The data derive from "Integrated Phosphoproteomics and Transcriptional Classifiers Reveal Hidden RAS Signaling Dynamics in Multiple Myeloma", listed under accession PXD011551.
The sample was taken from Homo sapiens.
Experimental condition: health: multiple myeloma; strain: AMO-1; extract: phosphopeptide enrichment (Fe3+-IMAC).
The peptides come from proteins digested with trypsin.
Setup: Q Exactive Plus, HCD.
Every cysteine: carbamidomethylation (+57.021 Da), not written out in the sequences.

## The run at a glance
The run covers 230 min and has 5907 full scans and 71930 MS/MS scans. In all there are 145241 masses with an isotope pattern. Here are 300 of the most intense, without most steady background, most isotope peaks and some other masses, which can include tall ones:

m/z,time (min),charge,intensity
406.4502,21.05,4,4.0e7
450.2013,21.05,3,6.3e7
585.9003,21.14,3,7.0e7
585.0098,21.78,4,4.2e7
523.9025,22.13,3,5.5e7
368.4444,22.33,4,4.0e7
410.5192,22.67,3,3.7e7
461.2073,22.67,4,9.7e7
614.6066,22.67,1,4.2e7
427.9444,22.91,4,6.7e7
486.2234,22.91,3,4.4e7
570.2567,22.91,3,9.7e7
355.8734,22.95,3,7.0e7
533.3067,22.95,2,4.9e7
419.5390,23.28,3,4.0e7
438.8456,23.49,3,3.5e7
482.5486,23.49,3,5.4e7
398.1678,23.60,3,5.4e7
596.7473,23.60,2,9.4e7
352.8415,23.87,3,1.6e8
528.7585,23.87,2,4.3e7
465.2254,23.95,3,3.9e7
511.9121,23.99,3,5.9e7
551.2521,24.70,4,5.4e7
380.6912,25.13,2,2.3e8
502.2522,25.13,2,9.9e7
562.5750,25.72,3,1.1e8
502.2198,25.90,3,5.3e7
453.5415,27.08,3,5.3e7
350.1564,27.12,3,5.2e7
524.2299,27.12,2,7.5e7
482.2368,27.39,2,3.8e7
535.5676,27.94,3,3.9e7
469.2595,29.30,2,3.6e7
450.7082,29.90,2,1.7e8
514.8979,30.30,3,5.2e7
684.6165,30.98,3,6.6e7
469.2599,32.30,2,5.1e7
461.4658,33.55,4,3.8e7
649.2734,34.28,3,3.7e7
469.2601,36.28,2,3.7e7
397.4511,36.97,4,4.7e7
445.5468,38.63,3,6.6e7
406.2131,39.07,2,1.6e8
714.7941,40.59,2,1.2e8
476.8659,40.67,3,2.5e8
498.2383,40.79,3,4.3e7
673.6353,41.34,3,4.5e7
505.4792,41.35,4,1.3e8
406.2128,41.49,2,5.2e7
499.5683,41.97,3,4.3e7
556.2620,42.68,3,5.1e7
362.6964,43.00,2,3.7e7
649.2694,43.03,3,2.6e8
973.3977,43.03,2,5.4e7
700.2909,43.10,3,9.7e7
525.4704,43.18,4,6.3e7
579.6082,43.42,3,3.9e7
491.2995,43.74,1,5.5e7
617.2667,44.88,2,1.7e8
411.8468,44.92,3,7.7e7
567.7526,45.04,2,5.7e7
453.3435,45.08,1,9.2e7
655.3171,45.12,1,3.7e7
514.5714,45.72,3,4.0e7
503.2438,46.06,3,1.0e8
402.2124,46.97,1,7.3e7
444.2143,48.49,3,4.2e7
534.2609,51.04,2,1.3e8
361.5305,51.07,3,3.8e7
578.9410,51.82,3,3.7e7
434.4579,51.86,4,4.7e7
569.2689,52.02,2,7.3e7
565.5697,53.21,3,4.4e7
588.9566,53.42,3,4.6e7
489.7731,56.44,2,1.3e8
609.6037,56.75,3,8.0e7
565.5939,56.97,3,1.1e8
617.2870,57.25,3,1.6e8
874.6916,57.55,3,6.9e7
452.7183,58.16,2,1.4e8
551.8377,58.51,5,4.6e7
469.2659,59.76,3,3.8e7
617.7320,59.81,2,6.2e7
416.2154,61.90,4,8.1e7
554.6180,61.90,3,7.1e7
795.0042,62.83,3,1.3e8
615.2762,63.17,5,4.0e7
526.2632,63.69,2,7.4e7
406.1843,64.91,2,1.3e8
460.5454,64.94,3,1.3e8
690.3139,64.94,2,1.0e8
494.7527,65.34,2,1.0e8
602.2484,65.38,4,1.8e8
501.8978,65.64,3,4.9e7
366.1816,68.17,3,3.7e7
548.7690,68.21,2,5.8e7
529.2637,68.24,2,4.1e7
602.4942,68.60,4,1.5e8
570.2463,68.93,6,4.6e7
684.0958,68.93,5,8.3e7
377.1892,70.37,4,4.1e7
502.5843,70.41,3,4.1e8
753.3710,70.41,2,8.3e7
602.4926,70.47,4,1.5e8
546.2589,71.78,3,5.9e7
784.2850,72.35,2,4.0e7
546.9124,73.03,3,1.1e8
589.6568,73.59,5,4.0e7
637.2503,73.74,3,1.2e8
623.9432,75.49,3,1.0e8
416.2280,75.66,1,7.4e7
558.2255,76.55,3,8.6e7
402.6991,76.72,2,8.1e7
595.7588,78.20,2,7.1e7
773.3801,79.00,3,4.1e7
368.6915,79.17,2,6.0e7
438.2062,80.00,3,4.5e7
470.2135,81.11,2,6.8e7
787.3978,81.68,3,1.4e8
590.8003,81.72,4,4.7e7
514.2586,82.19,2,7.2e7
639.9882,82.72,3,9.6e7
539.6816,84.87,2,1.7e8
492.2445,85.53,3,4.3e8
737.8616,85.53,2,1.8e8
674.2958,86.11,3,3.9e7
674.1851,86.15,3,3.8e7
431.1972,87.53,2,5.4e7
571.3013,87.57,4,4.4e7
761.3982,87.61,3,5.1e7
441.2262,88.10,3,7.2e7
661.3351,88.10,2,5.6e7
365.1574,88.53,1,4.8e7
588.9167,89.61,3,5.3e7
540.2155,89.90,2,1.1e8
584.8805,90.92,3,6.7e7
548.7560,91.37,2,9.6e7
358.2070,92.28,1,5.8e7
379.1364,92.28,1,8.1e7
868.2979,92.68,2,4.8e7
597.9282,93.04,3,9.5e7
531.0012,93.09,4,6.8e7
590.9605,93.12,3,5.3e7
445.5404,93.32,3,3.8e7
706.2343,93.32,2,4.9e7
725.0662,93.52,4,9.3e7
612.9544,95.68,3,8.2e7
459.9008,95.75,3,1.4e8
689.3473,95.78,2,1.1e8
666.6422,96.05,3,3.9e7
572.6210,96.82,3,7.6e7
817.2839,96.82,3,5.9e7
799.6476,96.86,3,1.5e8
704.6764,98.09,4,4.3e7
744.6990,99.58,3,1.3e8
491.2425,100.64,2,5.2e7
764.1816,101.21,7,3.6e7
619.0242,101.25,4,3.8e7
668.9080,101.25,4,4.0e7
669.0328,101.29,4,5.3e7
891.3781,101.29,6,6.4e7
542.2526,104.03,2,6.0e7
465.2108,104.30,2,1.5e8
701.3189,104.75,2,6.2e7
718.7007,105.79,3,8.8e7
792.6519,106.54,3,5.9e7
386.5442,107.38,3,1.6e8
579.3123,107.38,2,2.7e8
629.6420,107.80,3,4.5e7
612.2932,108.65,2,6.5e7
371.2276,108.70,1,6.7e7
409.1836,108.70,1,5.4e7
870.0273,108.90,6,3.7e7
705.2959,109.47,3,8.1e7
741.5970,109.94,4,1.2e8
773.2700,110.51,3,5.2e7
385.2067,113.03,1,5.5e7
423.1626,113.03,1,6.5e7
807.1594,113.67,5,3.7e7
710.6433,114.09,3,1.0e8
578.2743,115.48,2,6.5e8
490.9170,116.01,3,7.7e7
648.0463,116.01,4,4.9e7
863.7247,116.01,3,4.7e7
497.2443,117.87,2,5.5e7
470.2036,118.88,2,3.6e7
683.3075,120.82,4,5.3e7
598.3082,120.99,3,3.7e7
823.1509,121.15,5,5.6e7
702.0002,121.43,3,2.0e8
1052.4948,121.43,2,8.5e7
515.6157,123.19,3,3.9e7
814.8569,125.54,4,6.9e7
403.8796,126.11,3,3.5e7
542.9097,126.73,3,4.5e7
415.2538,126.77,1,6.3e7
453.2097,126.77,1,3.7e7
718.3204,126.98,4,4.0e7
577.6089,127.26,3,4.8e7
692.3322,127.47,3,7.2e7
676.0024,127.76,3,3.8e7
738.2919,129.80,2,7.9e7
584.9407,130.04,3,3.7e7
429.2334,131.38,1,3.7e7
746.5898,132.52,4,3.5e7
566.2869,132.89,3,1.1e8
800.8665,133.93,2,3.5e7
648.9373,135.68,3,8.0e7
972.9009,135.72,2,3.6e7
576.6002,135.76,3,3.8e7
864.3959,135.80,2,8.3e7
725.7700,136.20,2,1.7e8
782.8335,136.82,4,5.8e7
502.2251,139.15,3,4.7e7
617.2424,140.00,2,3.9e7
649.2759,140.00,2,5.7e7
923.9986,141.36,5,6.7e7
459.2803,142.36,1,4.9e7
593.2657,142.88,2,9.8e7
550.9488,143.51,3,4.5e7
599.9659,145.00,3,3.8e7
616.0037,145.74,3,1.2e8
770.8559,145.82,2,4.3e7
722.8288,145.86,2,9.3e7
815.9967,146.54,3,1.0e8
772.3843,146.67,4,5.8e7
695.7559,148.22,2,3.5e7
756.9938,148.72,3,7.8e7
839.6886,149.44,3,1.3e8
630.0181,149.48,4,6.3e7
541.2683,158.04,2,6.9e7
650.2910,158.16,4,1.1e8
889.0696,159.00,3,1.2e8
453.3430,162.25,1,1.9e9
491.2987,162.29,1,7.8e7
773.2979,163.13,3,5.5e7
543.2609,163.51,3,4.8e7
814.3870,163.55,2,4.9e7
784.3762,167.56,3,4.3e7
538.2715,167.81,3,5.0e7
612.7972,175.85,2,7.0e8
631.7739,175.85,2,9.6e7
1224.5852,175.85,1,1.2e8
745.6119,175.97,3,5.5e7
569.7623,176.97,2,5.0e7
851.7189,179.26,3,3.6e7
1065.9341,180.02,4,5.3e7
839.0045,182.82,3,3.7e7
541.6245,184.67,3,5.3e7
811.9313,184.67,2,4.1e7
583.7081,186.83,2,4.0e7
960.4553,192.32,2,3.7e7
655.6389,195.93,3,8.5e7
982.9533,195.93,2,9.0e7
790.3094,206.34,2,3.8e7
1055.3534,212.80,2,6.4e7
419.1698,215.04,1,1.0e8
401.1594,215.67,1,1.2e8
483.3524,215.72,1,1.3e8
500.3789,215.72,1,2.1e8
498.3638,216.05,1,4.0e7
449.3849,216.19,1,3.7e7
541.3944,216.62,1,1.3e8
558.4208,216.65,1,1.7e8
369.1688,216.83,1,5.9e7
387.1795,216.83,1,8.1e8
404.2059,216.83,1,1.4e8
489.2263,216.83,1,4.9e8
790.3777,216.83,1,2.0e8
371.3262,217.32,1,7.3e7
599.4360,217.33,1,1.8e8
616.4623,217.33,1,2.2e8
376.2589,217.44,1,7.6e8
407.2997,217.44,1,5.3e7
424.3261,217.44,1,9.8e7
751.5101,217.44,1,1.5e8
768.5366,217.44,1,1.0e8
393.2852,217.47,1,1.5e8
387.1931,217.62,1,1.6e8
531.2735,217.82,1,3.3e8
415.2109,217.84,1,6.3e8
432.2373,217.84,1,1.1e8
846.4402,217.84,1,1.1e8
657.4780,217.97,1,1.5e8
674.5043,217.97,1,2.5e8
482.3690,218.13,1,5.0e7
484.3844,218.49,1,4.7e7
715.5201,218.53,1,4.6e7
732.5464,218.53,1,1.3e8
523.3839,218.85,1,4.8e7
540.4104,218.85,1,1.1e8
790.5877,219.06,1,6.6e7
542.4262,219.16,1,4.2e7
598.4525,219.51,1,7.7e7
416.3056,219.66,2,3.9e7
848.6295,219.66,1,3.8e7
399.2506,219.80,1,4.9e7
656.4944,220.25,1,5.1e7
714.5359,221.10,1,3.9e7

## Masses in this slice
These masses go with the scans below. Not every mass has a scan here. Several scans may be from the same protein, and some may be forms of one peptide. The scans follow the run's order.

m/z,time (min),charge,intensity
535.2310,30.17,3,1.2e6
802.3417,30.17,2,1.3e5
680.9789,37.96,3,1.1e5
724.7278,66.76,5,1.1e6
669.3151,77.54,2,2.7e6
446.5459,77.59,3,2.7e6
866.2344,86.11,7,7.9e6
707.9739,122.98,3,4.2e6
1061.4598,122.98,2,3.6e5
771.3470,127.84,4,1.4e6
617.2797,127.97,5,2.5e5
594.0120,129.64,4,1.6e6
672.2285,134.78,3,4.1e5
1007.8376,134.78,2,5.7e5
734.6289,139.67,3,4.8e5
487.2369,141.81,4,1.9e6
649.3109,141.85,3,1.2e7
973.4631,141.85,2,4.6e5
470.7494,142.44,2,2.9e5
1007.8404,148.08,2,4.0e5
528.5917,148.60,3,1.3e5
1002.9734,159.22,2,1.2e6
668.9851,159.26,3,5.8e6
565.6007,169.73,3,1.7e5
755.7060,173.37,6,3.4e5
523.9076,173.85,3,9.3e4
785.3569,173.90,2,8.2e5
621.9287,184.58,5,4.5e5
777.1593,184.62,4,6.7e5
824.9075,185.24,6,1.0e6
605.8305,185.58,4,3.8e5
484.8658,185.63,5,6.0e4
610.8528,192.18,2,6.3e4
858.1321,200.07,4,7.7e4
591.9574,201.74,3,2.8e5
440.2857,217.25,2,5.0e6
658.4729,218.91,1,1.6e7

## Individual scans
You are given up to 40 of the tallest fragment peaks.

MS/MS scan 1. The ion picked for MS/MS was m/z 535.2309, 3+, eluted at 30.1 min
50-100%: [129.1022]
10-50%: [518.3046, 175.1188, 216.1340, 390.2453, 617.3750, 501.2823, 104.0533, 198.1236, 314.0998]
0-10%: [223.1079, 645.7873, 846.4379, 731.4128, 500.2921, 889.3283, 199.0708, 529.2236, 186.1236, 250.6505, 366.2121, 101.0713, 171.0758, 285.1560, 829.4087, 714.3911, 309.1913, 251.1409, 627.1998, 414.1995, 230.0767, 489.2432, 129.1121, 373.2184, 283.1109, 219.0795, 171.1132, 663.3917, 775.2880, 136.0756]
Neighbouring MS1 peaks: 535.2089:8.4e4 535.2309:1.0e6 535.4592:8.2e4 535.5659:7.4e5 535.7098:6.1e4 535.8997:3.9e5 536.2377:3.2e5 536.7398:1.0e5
Assignments: 518.3046 -> y4, 175.1188 -> y1, 216.1340 -> b2, 390.2453 -> y3, 617.3750 -> y5, 501.2823 -> y4-17, 104.0533 -> immonium M, 198.1236 -> b2-18, 314.0998 -> b5(2+), 645.7873 -> y11-98(2+), 846.4379 -> y7, 731.4128 -> y6, 500.2921 -> y4-18, 889.3283 -> b8-98, 529.2236 -> precursor-18(3+), 250.6505 -> y4-18(2+), 366.2121 -> y6(2+), 101.0713 -> immonium Q, 285.1560 -> b3-98, 829.4087 -> y7-17, 714.3911 -> y6-17, 309.1913 -> y5(2+), 251.1409 -> y4-17(2+), 627.1998 -> b5, 414.1995 -> b4-98, 230.0767 -> int. DN, 489.2432 -> y8(2+), 129.1121 -> immonium R, 373.2184 -> y3-17, 775.2880 -> b7-98
Likeliest peptide: SKS(ph)EDMDNVQSKR, probability 0.95

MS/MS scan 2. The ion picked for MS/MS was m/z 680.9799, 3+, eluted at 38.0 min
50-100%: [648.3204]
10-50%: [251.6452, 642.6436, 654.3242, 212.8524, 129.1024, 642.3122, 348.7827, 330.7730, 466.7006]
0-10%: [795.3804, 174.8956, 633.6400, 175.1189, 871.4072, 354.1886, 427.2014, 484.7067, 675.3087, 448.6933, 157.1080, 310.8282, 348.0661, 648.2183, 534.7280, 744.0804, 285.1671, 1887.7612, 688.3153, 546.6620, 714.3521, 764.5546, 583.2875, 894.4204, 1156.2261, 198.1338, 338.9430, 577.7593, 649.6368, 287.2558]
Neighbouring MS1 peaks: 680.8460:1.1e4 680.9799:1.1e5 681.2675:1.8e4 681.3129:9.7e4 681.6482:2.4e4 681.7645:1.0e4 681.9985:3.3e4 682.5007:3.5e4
Assignments: 648.3204 -> precursor-98(3+), 251.6452 -> y4(2+), 795.3804 -> y16(2+), 175.1189 -> y1, 871.4072 -> b9-98, 354.1886 -> b3-98, 675.3087 -> precursor-17(3+), 157.1080 -> y1-18, 534.7280 -> b10(2+), 285.1671 -> b2, 714.3521 -> y6
Likeliest peptide: RQS(ph)SGSATNVASTPDNRGR, probability 0.85; alternatively another sequence or form, probability 0.15

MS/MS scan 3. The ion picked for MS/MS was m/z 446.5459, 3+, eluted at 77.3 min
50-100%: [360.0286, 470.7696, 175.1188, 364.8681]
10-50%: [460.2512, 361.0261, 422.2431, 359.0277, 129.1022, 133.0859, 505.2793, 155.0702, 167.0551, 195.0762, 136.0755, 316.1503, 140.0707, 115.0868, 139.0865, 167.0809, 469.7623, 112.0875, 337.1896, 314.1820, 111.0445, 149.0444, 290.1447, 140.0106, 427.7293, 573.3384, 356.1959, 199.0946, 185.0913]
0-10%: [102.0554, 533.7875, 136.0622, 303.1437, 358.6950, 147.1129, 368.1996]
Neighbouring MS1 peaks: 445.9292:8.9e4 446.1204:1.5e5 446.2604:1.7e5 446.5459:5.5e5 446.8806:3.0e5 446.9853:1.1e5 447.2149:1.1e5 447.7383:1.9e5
Assignments: 470.7696 -> y8(2+), 175.1188 -> y1, 460.2512 -> y4, 422.2431 -> y7(2+), 505.2793 -> y9-98(2+), 112.0875 -> immonium R-17, 314.1820 -> y8(3+), 290.1447 -> y2, 573.3384 -> y5, 102.0554 -> a1
Likeliest peptide: ETS(ph)PNRIGLDR, probability 0.98

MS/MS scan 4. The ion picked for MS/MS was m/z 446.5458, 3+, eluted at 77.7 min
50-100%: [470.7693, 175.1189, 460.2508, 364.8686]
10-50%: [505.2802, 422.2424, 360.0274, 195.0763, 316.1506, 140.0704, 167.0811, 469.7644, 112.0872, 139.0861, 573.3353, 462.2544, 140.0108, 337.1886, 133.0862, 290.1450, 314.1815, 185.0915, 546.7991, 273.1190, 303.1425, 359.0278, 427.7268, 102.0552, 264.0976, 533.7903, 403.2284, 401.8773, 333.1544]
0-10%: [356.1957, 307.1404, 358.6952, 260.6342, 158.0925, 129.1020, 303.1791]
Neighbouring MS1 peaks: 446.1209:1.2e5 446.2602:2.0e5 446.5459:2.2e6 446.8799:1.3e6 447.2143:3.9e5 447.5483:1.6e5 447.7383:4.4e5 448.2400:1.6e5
Same precursor as scan 3 and at about the same time. Recurring here: scan 3's y1, y2, y4, y5, y7(2+), y8(2+) and y8(3+).
Assignments: 470.7693 -> y8(2+), 175.1189 -> y1, 460.2508 -> y4, 505.2802 -> y9-98(2+), 422.2424 -> y7(2+), 112.0872 -> immonium R-17, 573.3353 -> y5, 462.2544 -> y8-17(2+), 290.1450 -> y2, 314.1815 -> y8(3+), 273.1190 -> y2-17, 102.0552 -> a1, 403.2284 -> y3, 158.0925 -> y1-17
Likeliest peptide: ETS(ph)PNRIGLDR, probability 0.98

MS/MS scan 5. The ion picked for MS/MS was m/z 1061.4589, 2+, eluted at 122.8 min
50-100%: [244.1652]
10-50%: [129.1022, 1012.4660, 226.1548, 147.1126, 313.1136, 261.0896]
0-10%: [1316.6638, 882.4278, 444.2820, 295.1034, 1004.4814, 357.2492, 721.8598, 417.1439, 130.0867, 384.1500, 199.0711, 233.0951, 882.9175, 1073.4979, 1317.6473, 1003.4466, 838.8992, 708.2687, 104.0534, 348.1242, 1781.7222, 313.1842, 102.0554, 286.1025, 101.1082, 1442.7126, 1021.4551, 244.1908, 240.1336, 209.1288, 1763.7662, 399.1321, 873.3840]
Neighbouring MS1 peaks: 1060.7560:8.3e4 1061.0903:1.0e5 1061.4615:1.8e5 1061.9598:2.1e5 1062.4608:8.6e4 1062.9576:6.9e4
Assignments: 244.1652 -> y2, 129.1022 -> y1-18, 1012.4660 -> precursor-98(2+), 226.1548 -> y2-18, 147.1126 -> y1, 261.0896 -> b2, 1316.6638 -> y12, 882.4278 -> y17-98(2+), 444.2820 -> y4, 1004.4814 -> y9, 357.2492 -> y3, 721.8598 -> y14-98(2+), 417.1439 -> b4-18, 130.0867 -> y1-17, 233.0951 -> a2, 838.8992 -> y16-98(2+), 708.2687 -> b7-98, 104.0534 -> immonium M, 348.1242 -> b3, 313.1842 -> int. PSK, 102.0554 -> immonium E, 101.1082 -> immonium K, 1442.7126 -> y14-98
Likeliest peptide: MESSFGS(ph)PSKQESSESLPK, probability 0.95

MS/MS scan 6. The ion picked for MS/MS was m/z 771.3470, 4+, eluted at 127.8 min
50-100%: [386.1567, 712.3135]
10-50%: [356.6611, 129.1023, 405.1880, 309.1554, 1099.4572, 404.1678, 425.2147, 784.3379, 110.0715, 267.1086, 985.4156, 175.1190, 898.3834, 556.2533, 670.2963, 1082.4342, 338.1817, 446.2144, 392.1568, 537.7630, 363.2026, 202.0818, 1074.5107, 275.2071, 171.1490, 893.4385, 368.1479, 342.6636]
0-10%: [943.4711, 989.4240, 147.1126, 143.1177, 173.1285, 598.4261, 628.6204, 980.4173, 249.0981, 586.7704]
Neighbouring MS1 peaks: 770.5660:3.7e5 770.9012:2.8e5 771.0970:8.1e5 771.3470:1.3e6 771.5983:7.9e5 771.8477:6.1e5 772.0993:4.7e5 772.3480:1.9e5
Assignments: 386.1567 -> b3-18, 712.3135 -> b6, 356.6611 -> b6(2+), 405.1880 -> b7(2+), 309.1554 -> int. PPN, 1099.4572 -> y9, 404.1678 -> b3, 425.2147 -> y3, 784.3379 -> y6, 110.0715 -> immonium H, 267.1086 -> b2, 985.4156 -> y8, 175.1190 -> y1, 898.3834 -> y7, 556.2533 -> y4, 670.2963 -> y5, 1082.4342 -> y9-17, 338.1817 -> y2, 446.2144 -> int. HPPN, 537.7630 -> b10-98(2+), 202.0818 -> int. NS, 1074.5107 -> b10-98, 893.4385 -> b17-98(2+), 628.6204 -> b17(3+), 249.0981 -> b2-18
Likeliest peptide: HEHPPNPPVS(ph)PGKTVNDVNSNNNMSYR as its M+1 isotope, probability 0.95

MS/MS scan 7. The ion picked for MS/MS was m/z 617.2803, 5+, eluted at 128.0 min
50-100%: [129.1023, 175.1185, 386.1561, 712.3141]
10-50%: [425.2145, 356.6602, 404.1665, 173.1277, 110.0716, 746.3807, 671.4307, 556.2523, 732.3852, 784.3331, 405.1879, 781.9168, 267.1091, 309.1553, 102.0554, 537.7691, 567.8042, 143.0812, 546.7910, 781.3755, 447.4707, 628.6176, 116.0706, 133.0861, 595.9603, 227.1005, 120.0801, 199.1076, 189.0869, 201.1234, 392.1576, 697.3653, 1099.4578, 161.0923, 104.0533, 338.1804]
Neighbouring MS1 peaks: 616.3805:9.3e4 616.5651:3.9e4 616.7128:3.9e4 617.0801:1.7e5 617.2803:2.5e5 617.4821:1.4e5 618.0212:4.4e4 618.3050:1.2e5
Assignments: 175.1185 -> y1, 386.1561 -> b3-18, 712.3141 -> b6, 425.2145 -> y3, 356.6602 -> b6(2+), 404.1665 -> b3, 173.1277 -> int. TV-28, 110.0716 -> immonium H, 556.2523 -> y4, 784.3331 -> y6, 405.1879 -> b7(2+), 267.1091 -> b2, 309.1553 -> int. PPN, 102.0554 -> immonium E, 628.6176 -> b17(3+), 201.1234 -> int. TV, 1099.4578 -> y9, 104.0533 -> immonium M, 338.1804 -> y2
Likeliest peptide: HEHPPNPPVS(ph)PGKTVNDVNSNNNMSYR as its M+1 isotope, probability 0.85; alternatively another sequence or form, probability 0.15

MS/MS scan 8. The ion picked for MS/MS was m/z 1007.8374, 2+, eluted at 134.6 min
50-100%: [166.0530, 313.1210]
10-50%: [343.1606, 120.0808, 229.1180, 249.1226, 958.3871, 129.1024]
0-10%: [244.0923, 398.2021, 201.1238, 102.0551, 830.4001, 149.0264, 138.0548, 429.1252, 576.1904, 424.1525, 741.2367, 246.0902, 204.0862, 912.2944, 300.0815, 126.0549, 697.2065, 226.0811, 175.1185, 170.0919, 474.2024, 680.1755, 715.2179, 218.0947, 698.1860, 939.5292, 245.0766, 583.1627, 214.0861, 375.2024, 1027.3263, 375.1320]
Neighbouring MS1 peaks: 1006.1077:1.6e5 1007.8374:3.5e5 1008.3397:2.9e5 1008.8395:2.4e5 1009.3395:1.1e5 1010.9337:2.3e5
Assignments: 166.0530 -> y1, 313.1210 -> y2, 343.1606 -> b3, 120.0808 -> immonium F, 229.1180 -> b2, 249.1226 -> y2-64, 244.0923 -> int. EN, 201.1238 -> a2, 102.0551 -> immonium E, 424.1525 -> y3-18, 741.2367 -> y6-98, 246.0902 -> int. NM, 912.2944 -> y8-98, 226.0811 -> int. EN-18, 474.2024 -> b4, 218.0947 -> int. NM-28, 245.0766 -> int. DE, 1027.3263 -> y9-98, 375.1320 -> int. ENM
Likeliest peptide: VENMSSNQDGNDS(ph)DEFM(ox), probability 0.80; alternatively VENMSS(ph)NQDGNDSDEFM(ox), probability 0.10
The peaks do not settle the modification site.

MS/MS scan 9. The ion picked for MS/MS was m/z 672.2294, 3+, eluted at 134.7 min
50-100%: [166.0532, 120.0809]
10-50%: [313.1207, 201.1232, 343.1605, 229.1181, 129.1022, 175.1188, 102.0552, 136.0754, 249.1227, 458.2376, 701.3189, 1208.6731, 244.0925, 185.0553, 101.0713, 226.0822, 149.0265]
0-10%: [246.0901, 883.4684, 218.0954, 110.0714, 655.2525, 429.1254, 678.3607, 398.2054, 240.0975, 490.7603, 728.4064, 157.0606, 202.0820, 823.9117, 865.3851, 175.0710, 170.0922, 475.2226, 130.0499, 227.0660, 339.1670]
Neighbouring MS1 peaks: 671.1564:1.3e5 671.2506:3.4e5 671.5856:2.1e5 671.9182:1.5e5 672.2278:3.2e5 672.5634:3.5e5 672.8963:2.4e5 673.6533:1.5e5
Assignments: 166.0532 -> y1, 120.0809 -> immonium F, 313.1207 -> y2, 201.1232 -> a2, 343.1605 -> b3, 229.1181 -> b2, 102.0552 -> immonium E, 249.1227 -> y2-64, 244.0925 -> int. EN, 101.0713 -> immonium Q, 226.0822 -> int. EN-18, 246.0901 -> int. NM, 218.0954 -> int. NM-28, 157.0606 -> int. SS-18, 202.0820 -> int. SN, 175.0710 -> int. SS
Likeliest peptide: VENMSSNQDGNDS(ph)DEFM(ox), probability 0.45; alternatively VENMSS(ph)NQDGNDSDEFM(ox), probability 0.25; alternatively VENMS(ph)SNQDGNDSDEFM(ox), probability 0.20
The peaks do not settle the modification site.

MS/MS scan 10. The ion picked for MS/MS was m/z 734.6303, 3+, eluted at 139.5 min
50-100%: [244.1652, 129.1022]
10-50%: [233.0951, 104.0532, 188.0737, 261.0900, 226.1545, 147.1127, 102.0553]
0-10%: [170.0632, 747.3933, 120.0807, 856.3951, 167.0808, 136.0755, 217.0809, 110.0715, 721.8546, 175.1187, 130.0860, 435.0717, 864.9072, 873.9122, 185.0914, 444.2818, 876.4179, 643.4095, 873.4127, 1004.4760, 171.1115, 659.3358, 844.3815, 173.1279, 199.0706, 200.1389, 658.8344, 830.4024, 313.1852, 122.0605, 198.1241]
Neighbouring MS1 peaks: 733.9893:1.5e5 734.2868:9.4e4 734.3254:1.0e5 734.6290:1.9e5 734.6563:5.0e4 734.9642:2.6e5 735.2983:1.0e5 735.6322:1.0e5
Relative to scan 5, this peptide measures about 79.97 Da heavier. Recurring here: that scan's b2, y1, y2 and y4.
Assignments: 244.1652 -> y2, 129.1022 -> y1-18, 233.0951 -> a2, 104.0532 -> immonium M, 261.0900 -> b2, 226.1545 -> y2-18, 147.1127 -> y1, 102.0553 -> immonium E, 747.3933 -> y7, 120.0807 -> immonium F, 167.0808 -> int. PS-18, 217.0809 -> int. ES, 721.8546 -> y14-98(2+), 130.0860 -> y1-17, 185.0914 -> int. PS, 444.2818 -> y4, 659.3358 -> y12(2+) 13C, 844.3815 -> y15(2+), 199.0706 -> int. ES-18, 658.8344 -> y12(2+), 313.1852 -> int. PSK
Likeliest peptide: MESS(ph)FGS(ph)PSKQESSESLPK, probability 0.55; alternatively MES(ph)SFGS(ph)PSKQESSESLPK, probability 0.40
The peaks do not settle the modification site.

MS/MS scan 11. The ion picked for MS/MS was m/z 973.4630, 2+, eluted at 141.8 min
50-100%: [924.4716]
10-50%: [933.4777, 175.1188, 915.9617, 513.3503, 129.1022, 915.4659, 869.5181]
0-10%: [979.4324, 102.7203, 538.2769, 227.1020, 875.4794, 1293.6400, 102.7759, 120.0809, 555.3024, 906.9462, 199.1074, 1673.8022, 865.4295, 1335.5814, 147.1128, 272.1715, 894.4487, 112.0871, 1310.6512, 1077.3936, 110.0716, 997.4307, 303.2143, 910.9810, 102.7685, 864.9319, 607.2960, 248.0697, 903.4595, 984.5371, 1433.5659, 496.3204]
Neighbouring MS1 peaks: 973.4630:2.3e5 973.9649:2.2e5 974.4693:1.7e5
Assignments: 924.4716 -> precursor-98(2+), 175.1188 -> y1, 513.3503 -> y4, 869.5181 -> y7, 979.4324 -> b8-98, 538.2769 -> b4, 227.1020 -> int. EP, 120.0809 -> immonium F, 199.1074 -> int. EP-28, 1335.5814 -> b11-98, 112.0871 -> immonium R-17, 1310.6512 -> y11-98, 1077.3936 -> b8, 303.2143 -> y2, 607.2960 -> b5-98, 984.5371 -> y8, 1433.5659 -> b11, 496.3204 -> y4-17
Likeliest peptide: FSFRS(ph)QEDLNEPIKR, probability 0.98

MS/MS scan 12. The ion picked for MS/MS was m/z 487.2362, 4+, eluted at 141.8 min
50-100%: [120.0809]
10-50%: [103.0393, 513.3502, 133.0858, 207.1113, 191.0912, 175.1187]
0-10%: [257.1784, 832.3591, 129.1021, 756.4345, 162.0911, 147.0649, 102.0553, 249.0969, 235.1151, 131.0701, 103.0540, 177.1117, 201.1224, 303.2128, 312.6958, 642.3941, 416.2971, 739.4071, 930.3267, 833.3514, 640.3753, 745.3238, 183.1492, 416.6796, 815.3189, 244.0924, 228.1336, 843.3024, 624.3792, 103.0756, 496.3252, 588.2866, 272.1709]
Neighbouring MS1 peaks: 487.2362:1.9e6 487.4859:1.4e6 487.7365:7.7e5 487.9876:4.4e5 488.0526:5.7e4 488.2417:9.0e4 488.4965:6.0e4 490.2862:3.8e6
Assignments: 120.0809 -> immonium F, 513.3502 -> y4, 175.1187 -> y1, 257.1784 -> y4(2+), 756.4345 -> y6, 102.0553 -> immonium E, 303.2128 -> y2, 312.6958 -> y5-18(2+), 642.3941 -> y5, 416.2971 -> y3, 739.4071 -> y6-17, 815.3189 -> b6-18, 244.0924 -> int. NE, 228.1336 -> int. LN, 624.3792 -> y5-18, 496.3252 -> y4-17
Likeliest peptide: FS(ph)FRSQEDLNEPIKR, probability 0.50; alternatively FSFRS(ph)QEDLNEPIKR, probability 0.40
The peaks do not settle the modification site.

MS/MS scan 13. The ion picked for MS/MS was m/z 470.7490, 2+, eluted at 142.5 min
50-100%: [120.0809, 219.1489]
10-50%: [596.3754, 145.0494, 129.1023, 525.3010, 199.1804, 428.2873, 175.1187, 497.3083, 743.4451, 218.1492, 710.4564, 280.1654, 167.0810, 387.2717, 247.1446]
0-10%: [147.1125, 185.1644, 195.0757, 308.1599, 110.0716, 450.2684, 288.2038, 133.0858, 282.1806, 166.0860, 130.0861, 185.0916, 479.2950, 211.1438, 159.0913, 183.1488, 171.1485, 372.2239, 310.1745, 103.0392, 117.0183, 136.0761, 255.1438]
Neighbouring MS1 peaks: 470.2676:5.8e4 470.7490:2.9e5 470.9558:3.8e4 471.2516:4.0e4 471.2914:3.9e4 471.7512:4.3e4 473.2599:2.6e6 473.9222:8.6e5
Assignments: 120.0809 -> immonium F, 219.1489 -> a2, 596.3754 -> y6-98, 129.1023 -> y1-18, 428.2873 -> y4, 497.3083 -> y5-98, 743.4451 -> y7-98, 218.1492 -> y2, 247.1446 -> b2, 147.1125 -> y1, 282.1806 -> int. PLA, 130.0861 -> y1-17, 211.1438 -> int. PL, 183.1488 -> int. PL-28, 372.2239 -> y7-98(2+)
Likeliest peptide: VFVS(ph)PLAK, probability 0.99

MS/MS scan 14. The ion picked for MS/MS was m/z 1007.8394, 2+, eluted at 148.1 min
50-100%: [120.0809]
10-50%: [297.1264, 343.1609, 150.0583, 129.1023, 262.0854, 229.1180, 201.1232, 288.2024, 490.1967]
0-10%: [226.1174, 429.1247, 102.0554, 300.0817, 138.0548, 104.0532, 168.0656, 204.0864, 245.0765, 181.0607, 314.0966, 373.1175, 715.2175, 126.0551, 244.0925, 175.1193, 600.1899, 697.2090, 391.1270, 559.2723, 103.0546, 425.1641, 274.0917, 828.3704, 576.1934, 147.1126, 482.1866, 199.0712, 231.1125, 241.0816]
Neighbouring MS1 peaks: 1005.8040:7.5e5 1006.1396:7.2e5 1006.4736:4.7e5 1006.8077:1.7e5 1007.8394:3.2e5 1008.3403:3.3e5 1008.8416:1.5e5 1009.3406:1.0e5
Assignments: 120.0809 -> immonium F, 297.1264 -> y2, 343.1609 -> b3, 150.0583 -> y1, 262.0854 -> int. NM(ox), 229.1180 -> b2, 201.1232 -> a2, 490.1967 -> b4, 102.0554 -> immonium E, 104.0532 -> immonium M, 245.0765 -> int. DE, 373.1175 -> int. ENM(ox)-18, 244.0925 -> int. EN, 391.1270 -> int. ENM(ox)
Likeliest peptide: VENM(ox)SSNQDGNDS(ph)DEFM, probability 0.50; alternatively VENM(ox)SS(ph)NQDGNDSDEFM, probability 0.25; alternatively VENM(ox)S(ph)SNQDGNDSDEFM, probability 0.15
The peaks do not settle the modification site.

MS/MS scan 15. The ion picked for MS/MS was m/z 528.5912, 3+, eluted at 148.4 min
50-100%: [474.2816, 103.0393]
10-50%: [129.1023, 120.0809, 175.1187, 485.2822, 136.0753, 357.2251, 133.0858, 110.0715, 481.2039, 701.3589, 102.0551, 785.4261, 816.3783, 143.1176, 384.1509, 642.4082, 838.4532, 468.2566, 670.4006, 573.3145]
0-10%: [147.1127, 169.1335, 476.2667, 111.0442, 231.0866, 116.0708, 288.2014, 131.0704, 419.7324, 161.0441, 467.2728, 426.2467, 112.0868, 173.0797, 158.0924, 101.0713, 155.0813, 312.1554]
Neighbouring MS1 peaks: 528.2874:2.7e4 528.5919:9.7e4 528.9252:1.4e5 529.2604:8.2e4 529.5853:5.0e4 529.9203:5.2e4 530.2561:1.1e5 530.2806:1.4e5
Assignments: 474.2816 -> b4, 120.0809 -> immonium F, 175.1187 -> y1, 485.2822 -> y4-98, 357.2251 -> y3-98, 701.3589 -> y6-98, 102.0551 -> immonium E, 785.4261 -> b7, 816.3783 -> y7-98, 642.4082 -> a6, 670.4006 -> b6, 112.0868 -> immonium R-17, 158.0924 -> y1-17, 101.0713 -> immonium Q, 155.0813 -> int. GP, 312.1554 -> int. PVD
Likeliest peptide: RLFGPVDSEQLS(ph)R, probability 0.98

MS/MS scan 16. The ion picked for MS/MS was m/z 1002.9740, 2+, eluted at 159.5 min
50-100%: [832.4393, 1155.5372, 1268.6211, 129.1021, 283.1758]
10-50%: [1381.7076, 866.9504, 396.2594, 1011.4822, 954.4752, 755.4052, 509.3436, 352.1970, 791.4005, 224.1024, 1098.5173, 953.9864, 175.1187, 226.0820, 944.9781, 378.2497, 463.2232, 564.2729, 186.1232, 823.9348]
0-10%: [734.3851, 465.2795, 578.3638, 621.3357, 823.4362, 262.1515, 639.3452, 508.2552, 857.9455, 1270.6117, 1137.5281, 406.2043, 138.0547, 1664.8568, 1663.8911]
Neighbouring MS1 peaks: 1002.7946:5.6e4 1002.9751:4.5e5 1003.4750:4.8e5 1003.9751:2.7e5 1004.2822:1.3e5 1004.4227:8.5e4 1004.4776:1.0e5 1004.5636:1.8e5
Assignments: 832.4393 -> y18(2+), 1155.5372 -> y13, 1268.6211 -> y14, 283.1758 -> int. PGK, 1381.7076 -> y15, 866.9504 -> y19-98(2+), 396.2594 -> int. PGKL, 1011.4822 -> y11, 755.4052 -> y16(2+), 509.3436 -> int. PGKLL, 791.4005 -> y9, 1098.5173 -> y12, 953.9864 -> precursor-98(2+), 175.1187 -> y1, 463.2232 -> y5, 564.2729 -> y6, 186.1232 -> int. GK, 823.9348 -> y18-17(2+), 734.3851 -> y8, 823.4362 -> y18-18(2+), 262.1515 -> y2, 639.3452 -> b7-98, 1137.5281 -> y13-18, 406.2043 -> y4
Likeliest peptide: SSS(ph)PGKLLGSGYGGLTGGSSR, probability 0.90; alternatively S(ph)SSPGKLLGSGYGGLTGGSSR, probability 0.05
The peaks do not settle the modification site.

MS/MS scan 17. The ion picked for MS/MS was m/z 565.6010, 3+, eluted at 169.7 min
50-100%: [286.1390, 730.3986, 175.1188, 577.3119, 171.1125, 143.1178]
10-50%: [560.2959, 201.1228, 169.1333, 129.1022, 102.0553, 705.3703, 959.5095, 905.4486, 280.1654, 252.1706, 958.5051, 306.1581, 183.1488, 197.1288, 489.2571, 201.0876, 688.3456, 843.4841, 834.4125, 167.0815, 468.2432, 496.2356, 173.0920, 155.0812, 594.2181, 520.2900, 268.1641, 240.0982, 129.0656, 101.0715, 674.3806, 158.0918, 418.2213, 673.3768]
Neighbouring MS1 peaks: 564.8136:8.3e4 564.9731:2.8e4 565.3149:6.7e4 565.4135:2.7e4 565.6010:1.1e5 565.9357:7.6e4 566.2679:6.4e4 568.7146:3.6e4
Assignments: 175.1188 -> y1, 577.3119 -> y5, 102.0553 -> immonium E, 705.3703 -> y6, 905.4486 -> y8, 306.1581 -> y2, 688.3456 -> y6-17, 834.4125 -> y7, 496.2356 -> b5-98, 594.2181 -> b5, 520.2900 -> y4, 268.1641 -> int. PVA, 101.0715 -> immonium Q, 158.0918 -> y1-17
Likeliest peptide: SES(ph)PIPVAEQGTLMR, probability 0.70; alternatively S(ph)ESPIPVAEQGTLMR, probability 0.30
The peaks do not settle the modification site.

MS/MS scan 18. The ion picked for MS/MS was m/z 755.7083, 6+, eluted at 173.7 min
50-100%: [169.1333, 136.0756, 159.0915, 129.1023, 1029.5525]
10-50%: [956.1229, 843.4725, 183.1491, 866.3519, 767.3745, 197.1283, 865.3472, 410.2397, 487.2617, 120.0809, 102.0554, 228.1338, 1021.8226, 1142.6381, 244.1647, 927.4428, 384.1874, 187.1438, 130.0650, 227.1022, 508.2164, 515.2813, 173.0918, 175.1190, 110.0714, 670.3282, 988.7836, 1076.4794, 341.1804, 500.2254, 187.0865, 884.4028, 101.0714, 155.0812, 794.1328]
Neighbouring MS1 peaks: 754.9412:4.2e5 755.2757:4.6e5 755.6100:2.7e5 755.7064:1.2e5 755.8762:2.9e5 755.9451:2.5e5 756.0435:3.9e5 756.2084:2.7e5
Assignments: 136.0756 -> immonium Y, 159.0915 -> immonium W, 1029.5525 -> b8, 843.4725 -> b7, 487.2617 -> y4, 102.0554 -> immonium E, 228.1338 -> int. GAV, 1142.6381 -> b9, 384.1874 -> int. APTN, 515.2813 -> b8(2+), 175.1190 -> y1, 110.0714 -> immonium H, 988.7836 -> y27(3+), 1076.4794 -> y10, 341.1804 -> int. PVSG, 101.0714 -> immonium Q
Likeliest peptide: LIRPEYAWIVQPVSGAVYDRPGAS(ph)PKRNHDGECTAAPTNR, probability 0.25; alternatively LIRPEYAWIVQPVSGAVY(ph)DRPGASPKRNHDGECTAAPTNR, probability 0.20; alternatively LIRPEYAWIVQPVS(ph)GAVYDRPGASPKRNHDGECTAAPTNR, probability 0.10; alternatively another sequence or form, probability 0.45
The peaks do not settle the modification site.

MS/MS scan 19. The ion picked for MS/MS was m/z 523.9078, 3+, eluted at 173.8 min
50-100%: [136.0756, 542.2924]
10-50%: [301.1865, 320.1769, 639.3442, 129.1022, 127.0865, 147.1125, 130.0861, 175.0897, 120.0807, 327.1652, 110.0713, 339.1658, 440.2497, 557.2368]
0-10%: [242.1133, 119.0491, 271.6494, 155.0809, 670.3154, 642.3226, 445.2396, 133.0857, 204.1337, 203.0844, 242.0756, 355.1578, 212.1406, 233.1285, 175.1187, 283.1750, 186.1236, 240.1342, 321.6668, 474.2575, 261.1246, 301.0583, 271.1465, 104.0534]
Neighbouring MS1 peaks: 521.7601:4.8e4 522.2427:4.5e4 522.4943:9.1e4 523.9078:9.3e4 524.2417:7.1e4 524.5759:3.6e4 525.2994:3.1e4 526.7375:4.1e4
Assignments: 136.0756 -> immonium Y, 542.2924 -> y6, 301.1865 -> y3, 320.1769 -> y7(2+), 639.3442 -> y7, 129.1022 -> y1-18, 127.0865 -> int. PG-28, 147.1125 -> y1, 130.0861 -> y1-17, 175.0897 -> a2, 339.1658 -> int. PPGS, 557.2368 -> b6-98, 242.1133 -> int. PGS, 271.6494 -> y6(2+), 155.0809 -> int. PG, 670.3154 -> b7-98, 445.2396 -> y5, 204.1337 -> y2, 203.0844 -> b2, 233.1285 -> int. YP-28, 283.1750 -> y3-18, 186.1236 -> y2-18, 261.1246 -> int. YP, 104.0534 -> immonium M
Likeliest peptide: AMLDS(ph)GIYPPGSPGK, probability 0.90; alternatively AMLDSGIY(ph)PPGSPGK, probability 0.05
The peaks do not settle the modification site.

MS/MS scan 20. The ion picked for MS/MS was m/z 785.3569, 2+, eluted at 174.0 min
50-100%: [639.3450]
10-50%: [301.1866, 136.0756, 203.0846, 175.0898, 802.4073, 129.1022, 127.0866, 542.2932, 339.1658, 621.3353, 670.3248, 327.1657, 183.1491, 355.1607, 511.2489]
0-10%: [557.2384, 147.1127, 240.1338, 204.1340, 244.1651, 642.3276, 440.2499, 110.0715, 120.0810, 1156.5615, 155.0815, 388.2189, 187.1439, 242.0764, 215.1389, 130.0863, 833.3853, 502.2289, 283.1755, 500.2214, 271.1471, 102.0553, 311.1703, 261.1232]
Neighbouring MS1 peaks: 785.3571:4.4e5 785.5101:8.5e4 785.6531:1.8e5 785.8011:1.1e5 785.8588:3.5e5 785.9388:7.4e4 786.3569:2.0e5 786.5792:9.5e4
The same neutral mass as scan 19, in a different charge state and at about the same time. Recurring here: that scan's b2, y1, y2, y3, y6 and y7.
Assignments: 639.3450 -> y7, 301.1866 -> y3, 136.0756 -> immonium Y, 203.0846 -> b2, 175.0898 -> a2, 802.4073 -> y8, 129.1022 -> y1-18, 127.0866 -> int. PG-28, 542.2932 -> y6, 339.1658 -> int. PPGS, 621.3353 -> y7-18, 670.3248 -> b7-98, 557.2384 -> b6-98, 147.1127 -> y1, 204.1340 -> y2, 1156.5615 -> y12-98, 155.0815 -> int. PG, 388.2189 -> y4, 130.0863 -> y1-17, 833.3853 -> b8-98, 283.1755 -> y3-18, 500.2214 -> b5-98, 311.1703 -> y7-18(2+), 261.1232 -> int. YP
Likeliest peptide: AMLDS(ph)GIYPPGSPGK, probability 0.99

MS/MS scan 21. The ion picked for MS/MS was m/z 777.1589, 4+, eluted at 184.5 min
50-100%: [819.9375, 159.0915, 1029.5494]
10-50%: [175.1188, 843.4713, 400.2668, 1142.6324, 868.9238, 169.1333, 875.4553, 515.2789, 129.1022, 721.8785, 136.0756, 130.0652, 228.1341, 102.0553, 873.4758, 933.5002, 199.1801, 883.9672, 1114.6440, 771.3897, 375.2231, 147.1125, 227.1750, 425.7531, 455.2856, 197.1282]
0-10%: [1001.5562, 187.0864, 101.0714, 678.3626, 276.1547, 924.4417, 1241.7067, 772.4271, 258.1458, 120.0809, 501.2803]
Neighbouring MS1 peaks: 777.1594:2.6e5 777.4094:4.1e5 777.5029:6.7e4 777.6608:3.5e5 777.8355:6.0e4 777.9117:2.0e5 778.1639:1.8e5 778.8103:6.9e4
Assignments: 819.9375 -> y16-98(2+), 159.0915 -> immonium W, 1029.5494 -> b8, 175.1188 -> y1, 843.4713 -> b7, 400.2668 -> y3, 1142.6324 -> b9, 868.9238 -> y16(2+), 169.1333 -> int. PV-28, 515.2789 -> b8(2+), 721.8785 -> y14-98(2+), 136.0756 -> immonium Y, 228.1341 -> int. VQ, 102.0553 -> immonium E, 933.5002 -> y18-98(2+), 199.1801 -> a2, 883.9672 -> y17-98(2+), 1114.6440 -> a9, 227.1750 -> b2, 425.7531 -> y8-98(2+), 197.1282 -> int. PV, 1001.5562 -> a8, 101.0714 -> immonium Q, 678.3626 -> y13-98(2+), 924.4417 -> y17-17(2+), 1241.7067 -> b10, 772.4271 -> b6
Likeliest peptide: LIRPEYAWIVQPVSGAVYDRPGAS(ph)PKR, probability 0.90

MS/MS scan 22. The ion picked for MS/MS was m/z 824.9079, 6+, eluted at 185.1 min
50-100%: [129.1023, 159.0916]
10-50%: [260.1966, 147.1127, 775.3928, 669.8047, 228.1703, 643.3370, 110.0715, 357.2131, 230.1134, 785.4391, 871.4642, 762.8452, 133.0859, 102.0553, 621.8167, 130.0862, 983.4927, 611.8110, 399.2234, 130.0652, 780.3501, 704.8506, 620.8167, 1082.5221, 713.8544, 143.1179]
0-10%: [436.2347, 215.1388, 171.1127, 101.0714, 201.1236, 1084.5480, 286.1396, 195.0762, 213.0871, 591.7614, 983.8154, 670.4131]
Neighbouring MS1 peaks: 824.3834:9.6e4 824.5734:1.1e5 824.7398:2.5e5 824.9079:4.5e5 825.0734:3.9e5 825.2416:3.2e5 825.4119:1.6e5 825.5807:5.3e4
Assignments: none
Likeliest peptide: unassigned

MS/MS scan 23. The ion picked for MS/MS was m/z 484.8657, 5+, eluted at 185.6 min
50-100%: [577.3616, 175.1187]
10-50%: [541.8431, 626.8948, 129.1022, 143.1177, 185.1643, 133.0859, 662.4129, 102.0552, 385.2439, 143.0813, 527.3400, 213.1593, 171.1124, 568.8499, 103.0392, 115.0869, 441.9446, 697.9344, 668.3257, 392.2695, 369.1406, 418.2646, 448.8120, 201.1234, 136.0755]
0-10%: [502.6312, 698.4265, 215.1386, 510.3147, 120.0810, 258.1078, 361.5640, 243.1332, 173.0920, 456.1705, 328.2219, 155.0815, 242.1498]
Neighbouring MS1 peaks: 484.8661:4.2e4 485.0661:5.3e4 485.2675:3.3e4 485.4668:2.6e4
Assignments: 577.3616 -> y10(2+), 175.1187 -> y1, 541.8431 -> y9(2+), 626.8948 -> y11(2+), 143.1177 -> int. AV-28, 185.1643 -> a2, 662.4129 -> y12(2+), 102.0552 -> immonium E, 385.2439 -> y10(3+), 143.0813 -> int. AA, 527.3400 -> y4, 213.1593 -> b2, 171.1124 -> int. AV, 568.8499 -> y10-17(2+), 115.0869 -> int. AA-28, 441.9446 -> y12(3+), 697.9344 -> y13(2+), 392.2695 -> y6(2+), 418.2646 -> y11(3+), 448.8120 -> y7(2+), 201.1234 -> int. LS, 215.1386 -> int. LE-28, 510.3147 -> y4-17, 258.1078 -> int. ADA, 361.5640 -> y9(3+), 243.1332 -> int. LE, 328.2219 -> y5(2+), 242.1498 -> int. AAV
Likeliest peptide: VLSTS(ph)TDLEAAVADALKKPVRR, probability 0.35; alternatively VLS(ph)TSTDLEAAVADALKKPVRR, probability 0.30; alternatively VLST(ph)STDLEAAVADALKKPVRR, probability 0.15; alternatively VLSTST(ph)DLEAAVADALKKPVRR, probability 0.15
The peaks do not settle the modification site.

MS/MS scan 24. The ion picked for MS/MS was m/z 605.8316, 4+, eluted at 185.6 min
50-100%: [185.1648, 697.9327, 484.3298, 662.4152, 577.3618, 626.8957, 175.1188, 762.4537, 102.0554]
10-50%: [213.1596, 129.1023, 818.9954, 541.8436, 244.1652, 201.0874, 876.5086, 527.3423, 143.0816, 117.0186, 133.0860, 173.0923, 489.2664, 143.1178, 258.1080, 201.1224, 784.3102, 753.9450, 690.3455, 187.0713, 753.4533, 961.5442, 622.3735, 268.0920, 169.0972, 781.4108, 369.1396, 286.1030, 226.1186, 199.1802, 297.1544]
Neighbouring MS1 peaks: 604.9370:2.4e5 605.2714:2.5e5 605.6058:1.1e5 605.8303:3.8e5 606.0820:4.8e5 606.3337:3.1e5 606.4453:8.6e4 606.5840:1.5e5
Assignments: 185.1648 -> a2, 697.9327 -> y13(2+), 484.3298 -> y8(2+), 662.4152 -> y12(2+), 577.3618 -> y10(2+), 626.8957 -> y11(2+), 175.1188 -> y1, 762.4537 -> y14(2+), 102.0554 -> immonium E, 213.1596 -> b2, 818.9954 -> y15(2+), 541.8436 -> y9(2+), 201.0874 -> int. EA, 876.5086 -> y16(2+), 527.3423 -> y4, 143.0816 -> int. AA, 173.0923 -> int. EA-28, 258.1080 -> int. ADA, 201.1224 -> int. LS, 784.3102 -> b7, 753.9450 -> y14-17(2+), 187.0713 -> int. AD, 753.4533 -> y14-18(2+), 961.5442 -> y18-98(2+)
Likeliest peptide: VLSTS(ph)TDLEAAVADALKKPVRR, probability 0.65; alternatively VLSTST(ph)DLEAAVADALKKPVRR, probability 0.15; alternatively VLS(ph)TSTDLEAAVADALKKPVRR, probability 0.10; alternatively VLST(ph)STDLEAAVADALKKPVRR, probability 0.05
The peaks do not settle the modification site.

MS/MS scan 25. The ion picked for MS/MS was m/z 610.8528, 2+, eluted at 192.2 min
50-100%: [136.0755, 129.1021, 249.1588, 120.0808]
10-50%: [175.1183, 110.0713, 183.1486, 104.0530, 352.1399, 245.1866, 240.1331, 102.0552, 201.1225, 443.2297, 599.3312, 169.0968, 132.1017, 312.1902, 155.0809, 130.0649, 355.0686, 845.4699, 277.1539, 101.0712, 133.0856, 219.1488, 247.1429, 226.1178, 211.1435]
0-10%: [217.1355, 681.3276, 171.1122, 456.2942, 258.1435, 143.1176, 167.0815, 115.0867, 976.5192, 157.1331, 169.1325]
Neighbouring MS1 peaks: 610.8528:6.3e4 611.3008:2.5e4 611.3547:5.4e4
Assignments: 136.0755 -> immonium Y, 249.1588 -> a2, 104.0530 -> immonium M, 245.1866 -> y2, 102.0552 -> immonium E, 443.2297 -> int. PITM, 132.1017 -> y1, 312.1902 -> int. PIT, 845.4699 -> b7, 277.1539 -> b2, 976.5192 -> b8
Likeliest peptide: YLEKPITMLL, probability 0.65; alternatively another sequence or form, probability 0.35

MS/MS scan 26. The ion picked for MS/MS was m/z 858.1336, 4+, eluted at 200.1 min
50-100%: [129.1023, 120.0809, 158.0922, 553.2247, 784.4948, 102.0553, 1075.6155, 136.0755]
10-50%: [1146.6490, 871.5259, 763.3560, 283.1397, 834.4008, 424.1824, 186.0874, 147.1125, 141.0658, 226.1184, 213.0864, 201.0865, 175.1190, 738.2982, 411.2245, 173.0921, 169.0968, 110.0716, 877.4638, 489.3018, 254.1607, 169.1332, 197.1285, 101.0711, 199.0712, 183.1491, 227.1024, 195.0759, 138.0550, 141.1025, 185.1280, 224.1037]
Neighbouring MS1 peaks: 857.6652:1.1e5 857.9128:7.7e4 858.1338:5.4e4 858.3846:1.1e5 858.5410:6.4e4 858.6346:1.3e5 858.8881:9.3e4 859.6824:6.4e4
Assignments: 129.1023 -> y1-18, 120.0809 -> immonium F, 158.0922 -> a2, 553.2247 -> int. PPGGDE, 784.4948 -> y7, 102.0553 -> immonium E, 1075.6155 -> y10, 1146.6490 -> y11, 871.5259 -> y8, 283.1397 -> b3, 424.1824 -> int. PPGGD, 186.0874 -> b2, 147.1125 -> y1, 738.2982 -> b8, 411.2245 -> int. EPLA, 489.3018 -> y4
Likeliest peptide: NAPPGGDEPLAETES(ph)ES(ph)EAELAGFSPVVDVKK, probability 0.40; alternatively NAPPGGDEPLAET(ph)ESES(ph)EAELAGFSPVVDVKK, probability 0.25; alternatively NAPPGGDEPLAET(ph)ES(ph)ESEAELAGFSPVVDVKK, probability 0.25
The peaks do not settle the modification site.

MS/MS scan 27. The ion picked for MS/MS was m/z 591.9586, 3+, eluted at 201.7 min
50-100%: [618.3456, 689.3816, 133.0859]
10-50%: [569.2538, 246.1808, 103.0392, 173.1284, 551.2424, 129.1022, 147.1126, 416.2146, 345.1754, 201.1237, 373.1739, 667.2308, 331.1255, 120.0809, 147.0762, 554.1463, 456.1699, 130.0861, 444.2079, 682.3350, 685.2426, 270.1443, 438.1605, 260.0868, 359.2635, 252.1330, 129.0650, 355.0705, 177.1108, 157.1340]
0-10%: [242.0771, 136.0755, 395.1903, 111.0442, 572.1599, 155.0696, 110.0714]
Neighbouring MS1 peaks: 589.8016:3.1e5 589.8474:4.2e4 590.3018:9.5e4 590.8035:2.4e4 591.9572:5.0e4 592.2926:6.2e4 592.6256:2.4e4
Assignments: 618.3456 -> y6, 689.3816 -> y7, 246.1808 -> y2, 129.1022 -> y1-18, 147.1126 -> y1, 373.1739 -> int. GSDI, 667.2308 -> b6-18, 331.1255 -> int. AGSD, 554.1463 -> b5-18, 130.0861 -> y1-17, 685.2426 -> b6, 260.0868 -> int. GSD, 359.2635 -> y3, 242.0771 -> int. GSD-18, 572.1599 -> b5
Likeliest peptide: SS(ph)SETILSSLAGSDIVK, probability 0.35; alternatively SSS(ph)ETILSSLAGSDIVK, probability 0.35; alternatively S(ph)SSETILSSLAGSDIVK, probability 0.20
The peaks do not settle the modification site.

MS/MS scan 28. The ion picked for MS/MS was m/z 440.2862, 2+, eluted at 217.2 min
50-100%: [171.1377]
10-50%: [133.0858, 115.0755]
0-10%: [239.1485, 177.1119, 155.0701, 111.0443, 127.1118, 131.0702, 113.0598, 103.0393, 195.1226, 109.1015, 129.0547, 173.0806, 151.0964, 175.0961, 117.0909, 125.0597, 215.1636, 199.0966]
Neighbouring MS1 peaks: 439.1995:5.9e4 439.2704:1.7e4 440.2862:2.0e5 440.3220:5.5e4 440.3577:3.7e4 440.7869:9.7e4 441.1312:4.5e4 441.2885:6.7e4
Assignments: none
Likeliest peptide: no confident match

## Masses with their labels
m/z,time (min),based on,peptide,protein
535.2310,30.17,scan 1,SKS(ph)EDMDNVQSKR,ATF7IP
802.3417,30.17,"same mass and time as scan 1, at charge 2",SKS(ph)EDMDNVQSKR,ATF7IP
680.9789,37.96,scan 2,RQS(ph)SGSATNVASTPDNRGR,CLASP1
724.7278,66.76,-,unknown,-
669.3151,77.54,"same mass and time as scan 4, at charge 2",ETS(ph)PNRIGLDR,a variant or close relative of CLASP1
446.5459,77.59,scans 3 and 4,ETS(ph)PNRIGLDR,a variant or close relative of CLASP1
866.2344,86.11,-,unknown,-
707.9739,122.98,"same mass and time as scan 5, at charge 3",MESSFGS(ph)PSKQESSESLPK,ATF7IP
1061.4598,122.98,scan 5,MESSFGS(ph)PSKQESSESLPK,ATF7IP
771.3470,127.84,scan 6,HEHPPNPPVS(ph)PGKTVNDVNSNNNMSYR as its M+1 isotope,ATF7IP
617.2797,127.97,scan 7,HEHPPNPPVS(ph)PGKTVNDVNSNNNMSYR as its M+1 isotope,ATF7IP
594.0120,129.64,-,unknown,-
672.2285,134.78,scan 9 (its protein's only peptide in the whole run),VENMSSNQDGNDS(ph)DEFM(ox) (site uncertain),CCDC25 (rests on one peptide)
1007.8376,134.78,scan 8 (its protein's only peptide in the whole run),VENMSSNQDGNDS(ph)DEFM(ox) (site uncertain),CCDC25 (rests on one peptide)
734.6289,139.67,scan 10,MESS(ph)FGS(ph)PSKQESSESLPK (site uncertain),ATF7IP
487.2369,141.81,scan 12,FS(ph)FRSQEDLNEPIKR (site uncertain),CLASP1
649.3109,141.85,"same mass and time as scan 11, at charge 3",FSFRS(ph)QEDLNEPIKR,CLASP1
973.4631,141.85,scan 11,FSFRS(ph)QEDLNEPIKR,CLASP1
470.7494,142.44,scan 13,VFVS(ph)PLAK,DLAT
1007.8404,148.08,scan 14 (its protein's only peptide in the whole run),VENM(ox)SSNQDGNDS(ph)DEFM (site uncertain),CCDC25 (rests on one peptide)
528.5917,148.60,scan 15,RLFGPVDSEQLS(ph)R,CDKN1A
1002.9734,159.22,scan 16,SSS(ph)PGKLLGSGYGGLTGGSSR (site uncertain),CLASP1
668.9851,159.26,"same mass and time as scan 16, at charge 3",SSS(ph)PGKLLGSGYGGLTGGSSR (site uncertain),CLASP1
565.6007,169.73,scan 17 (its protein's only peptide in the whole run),SES(ph)PIPVAEQGTLMR (site uncertain),ZBED6 (rests on one peptide)
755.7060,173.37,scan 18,LIRPEYAWIVQPVSGAVYDRPGAS(ph)PKRNHDGECTAAPTNR (only a guess),"NUP160, if the peptide is right"
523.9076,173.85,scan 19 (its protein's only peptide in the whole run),AMLDS(ph)GIYPPGSPGK (site uncertain),SNAPIN (rests on one peptide)
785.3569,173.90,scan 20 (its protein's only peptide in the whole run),AMLDS(ph)GIYPPGSPGK,SNAPIN (rests on one peptide)
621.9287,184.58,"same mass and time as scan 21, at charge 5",LIRPEYAWIVQPVSGAVYDRPGAS(ph)PKR,NUP160
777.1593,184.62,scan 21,LIRPEYAWIVQPVSGAVYDRPGAS(ph)PKR,NUP160
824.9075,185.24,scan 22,unknown,-
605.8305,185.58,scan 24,VLSTS(ph)TDLEAAVADALKKPVRR (site uncertain),CLASP1
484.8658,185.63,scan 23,VLSTS(ph)TDLEAAVADALKKPVRR (site uncertain),CLASP1
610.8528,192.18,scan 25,YLEKPITMLL (uncertain),"DLAT, if the peptide is right"
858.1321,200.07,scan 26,NAPPGGDEPLAETES(ph)ES(ph)EAELAGFSPVVDVKK (site uncertain),RETREG2
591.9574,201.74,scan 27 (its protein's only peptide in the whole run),SS(ph)SETILSSLAGSDIVK (site uncertain),CDR2 (rests on one peptide)
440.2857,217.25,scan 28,unknown,-
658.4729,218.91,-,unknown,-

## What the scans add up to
- Scans 1, 5, 6, 7 and 10: 3 peptides of Activating transcription factor 7-interacting protein 1 (ATF7IP, Q6VMQ6). These scans cover residues 471-489, 557-569 and 664-690 of its 1270 residues.
- Scans 2, 3, 4, 11, 12, 16, 23 and 24: 5 peptides of CLIP-associating protein 1 (CLASP1, Q7Z460) or of its close relatives.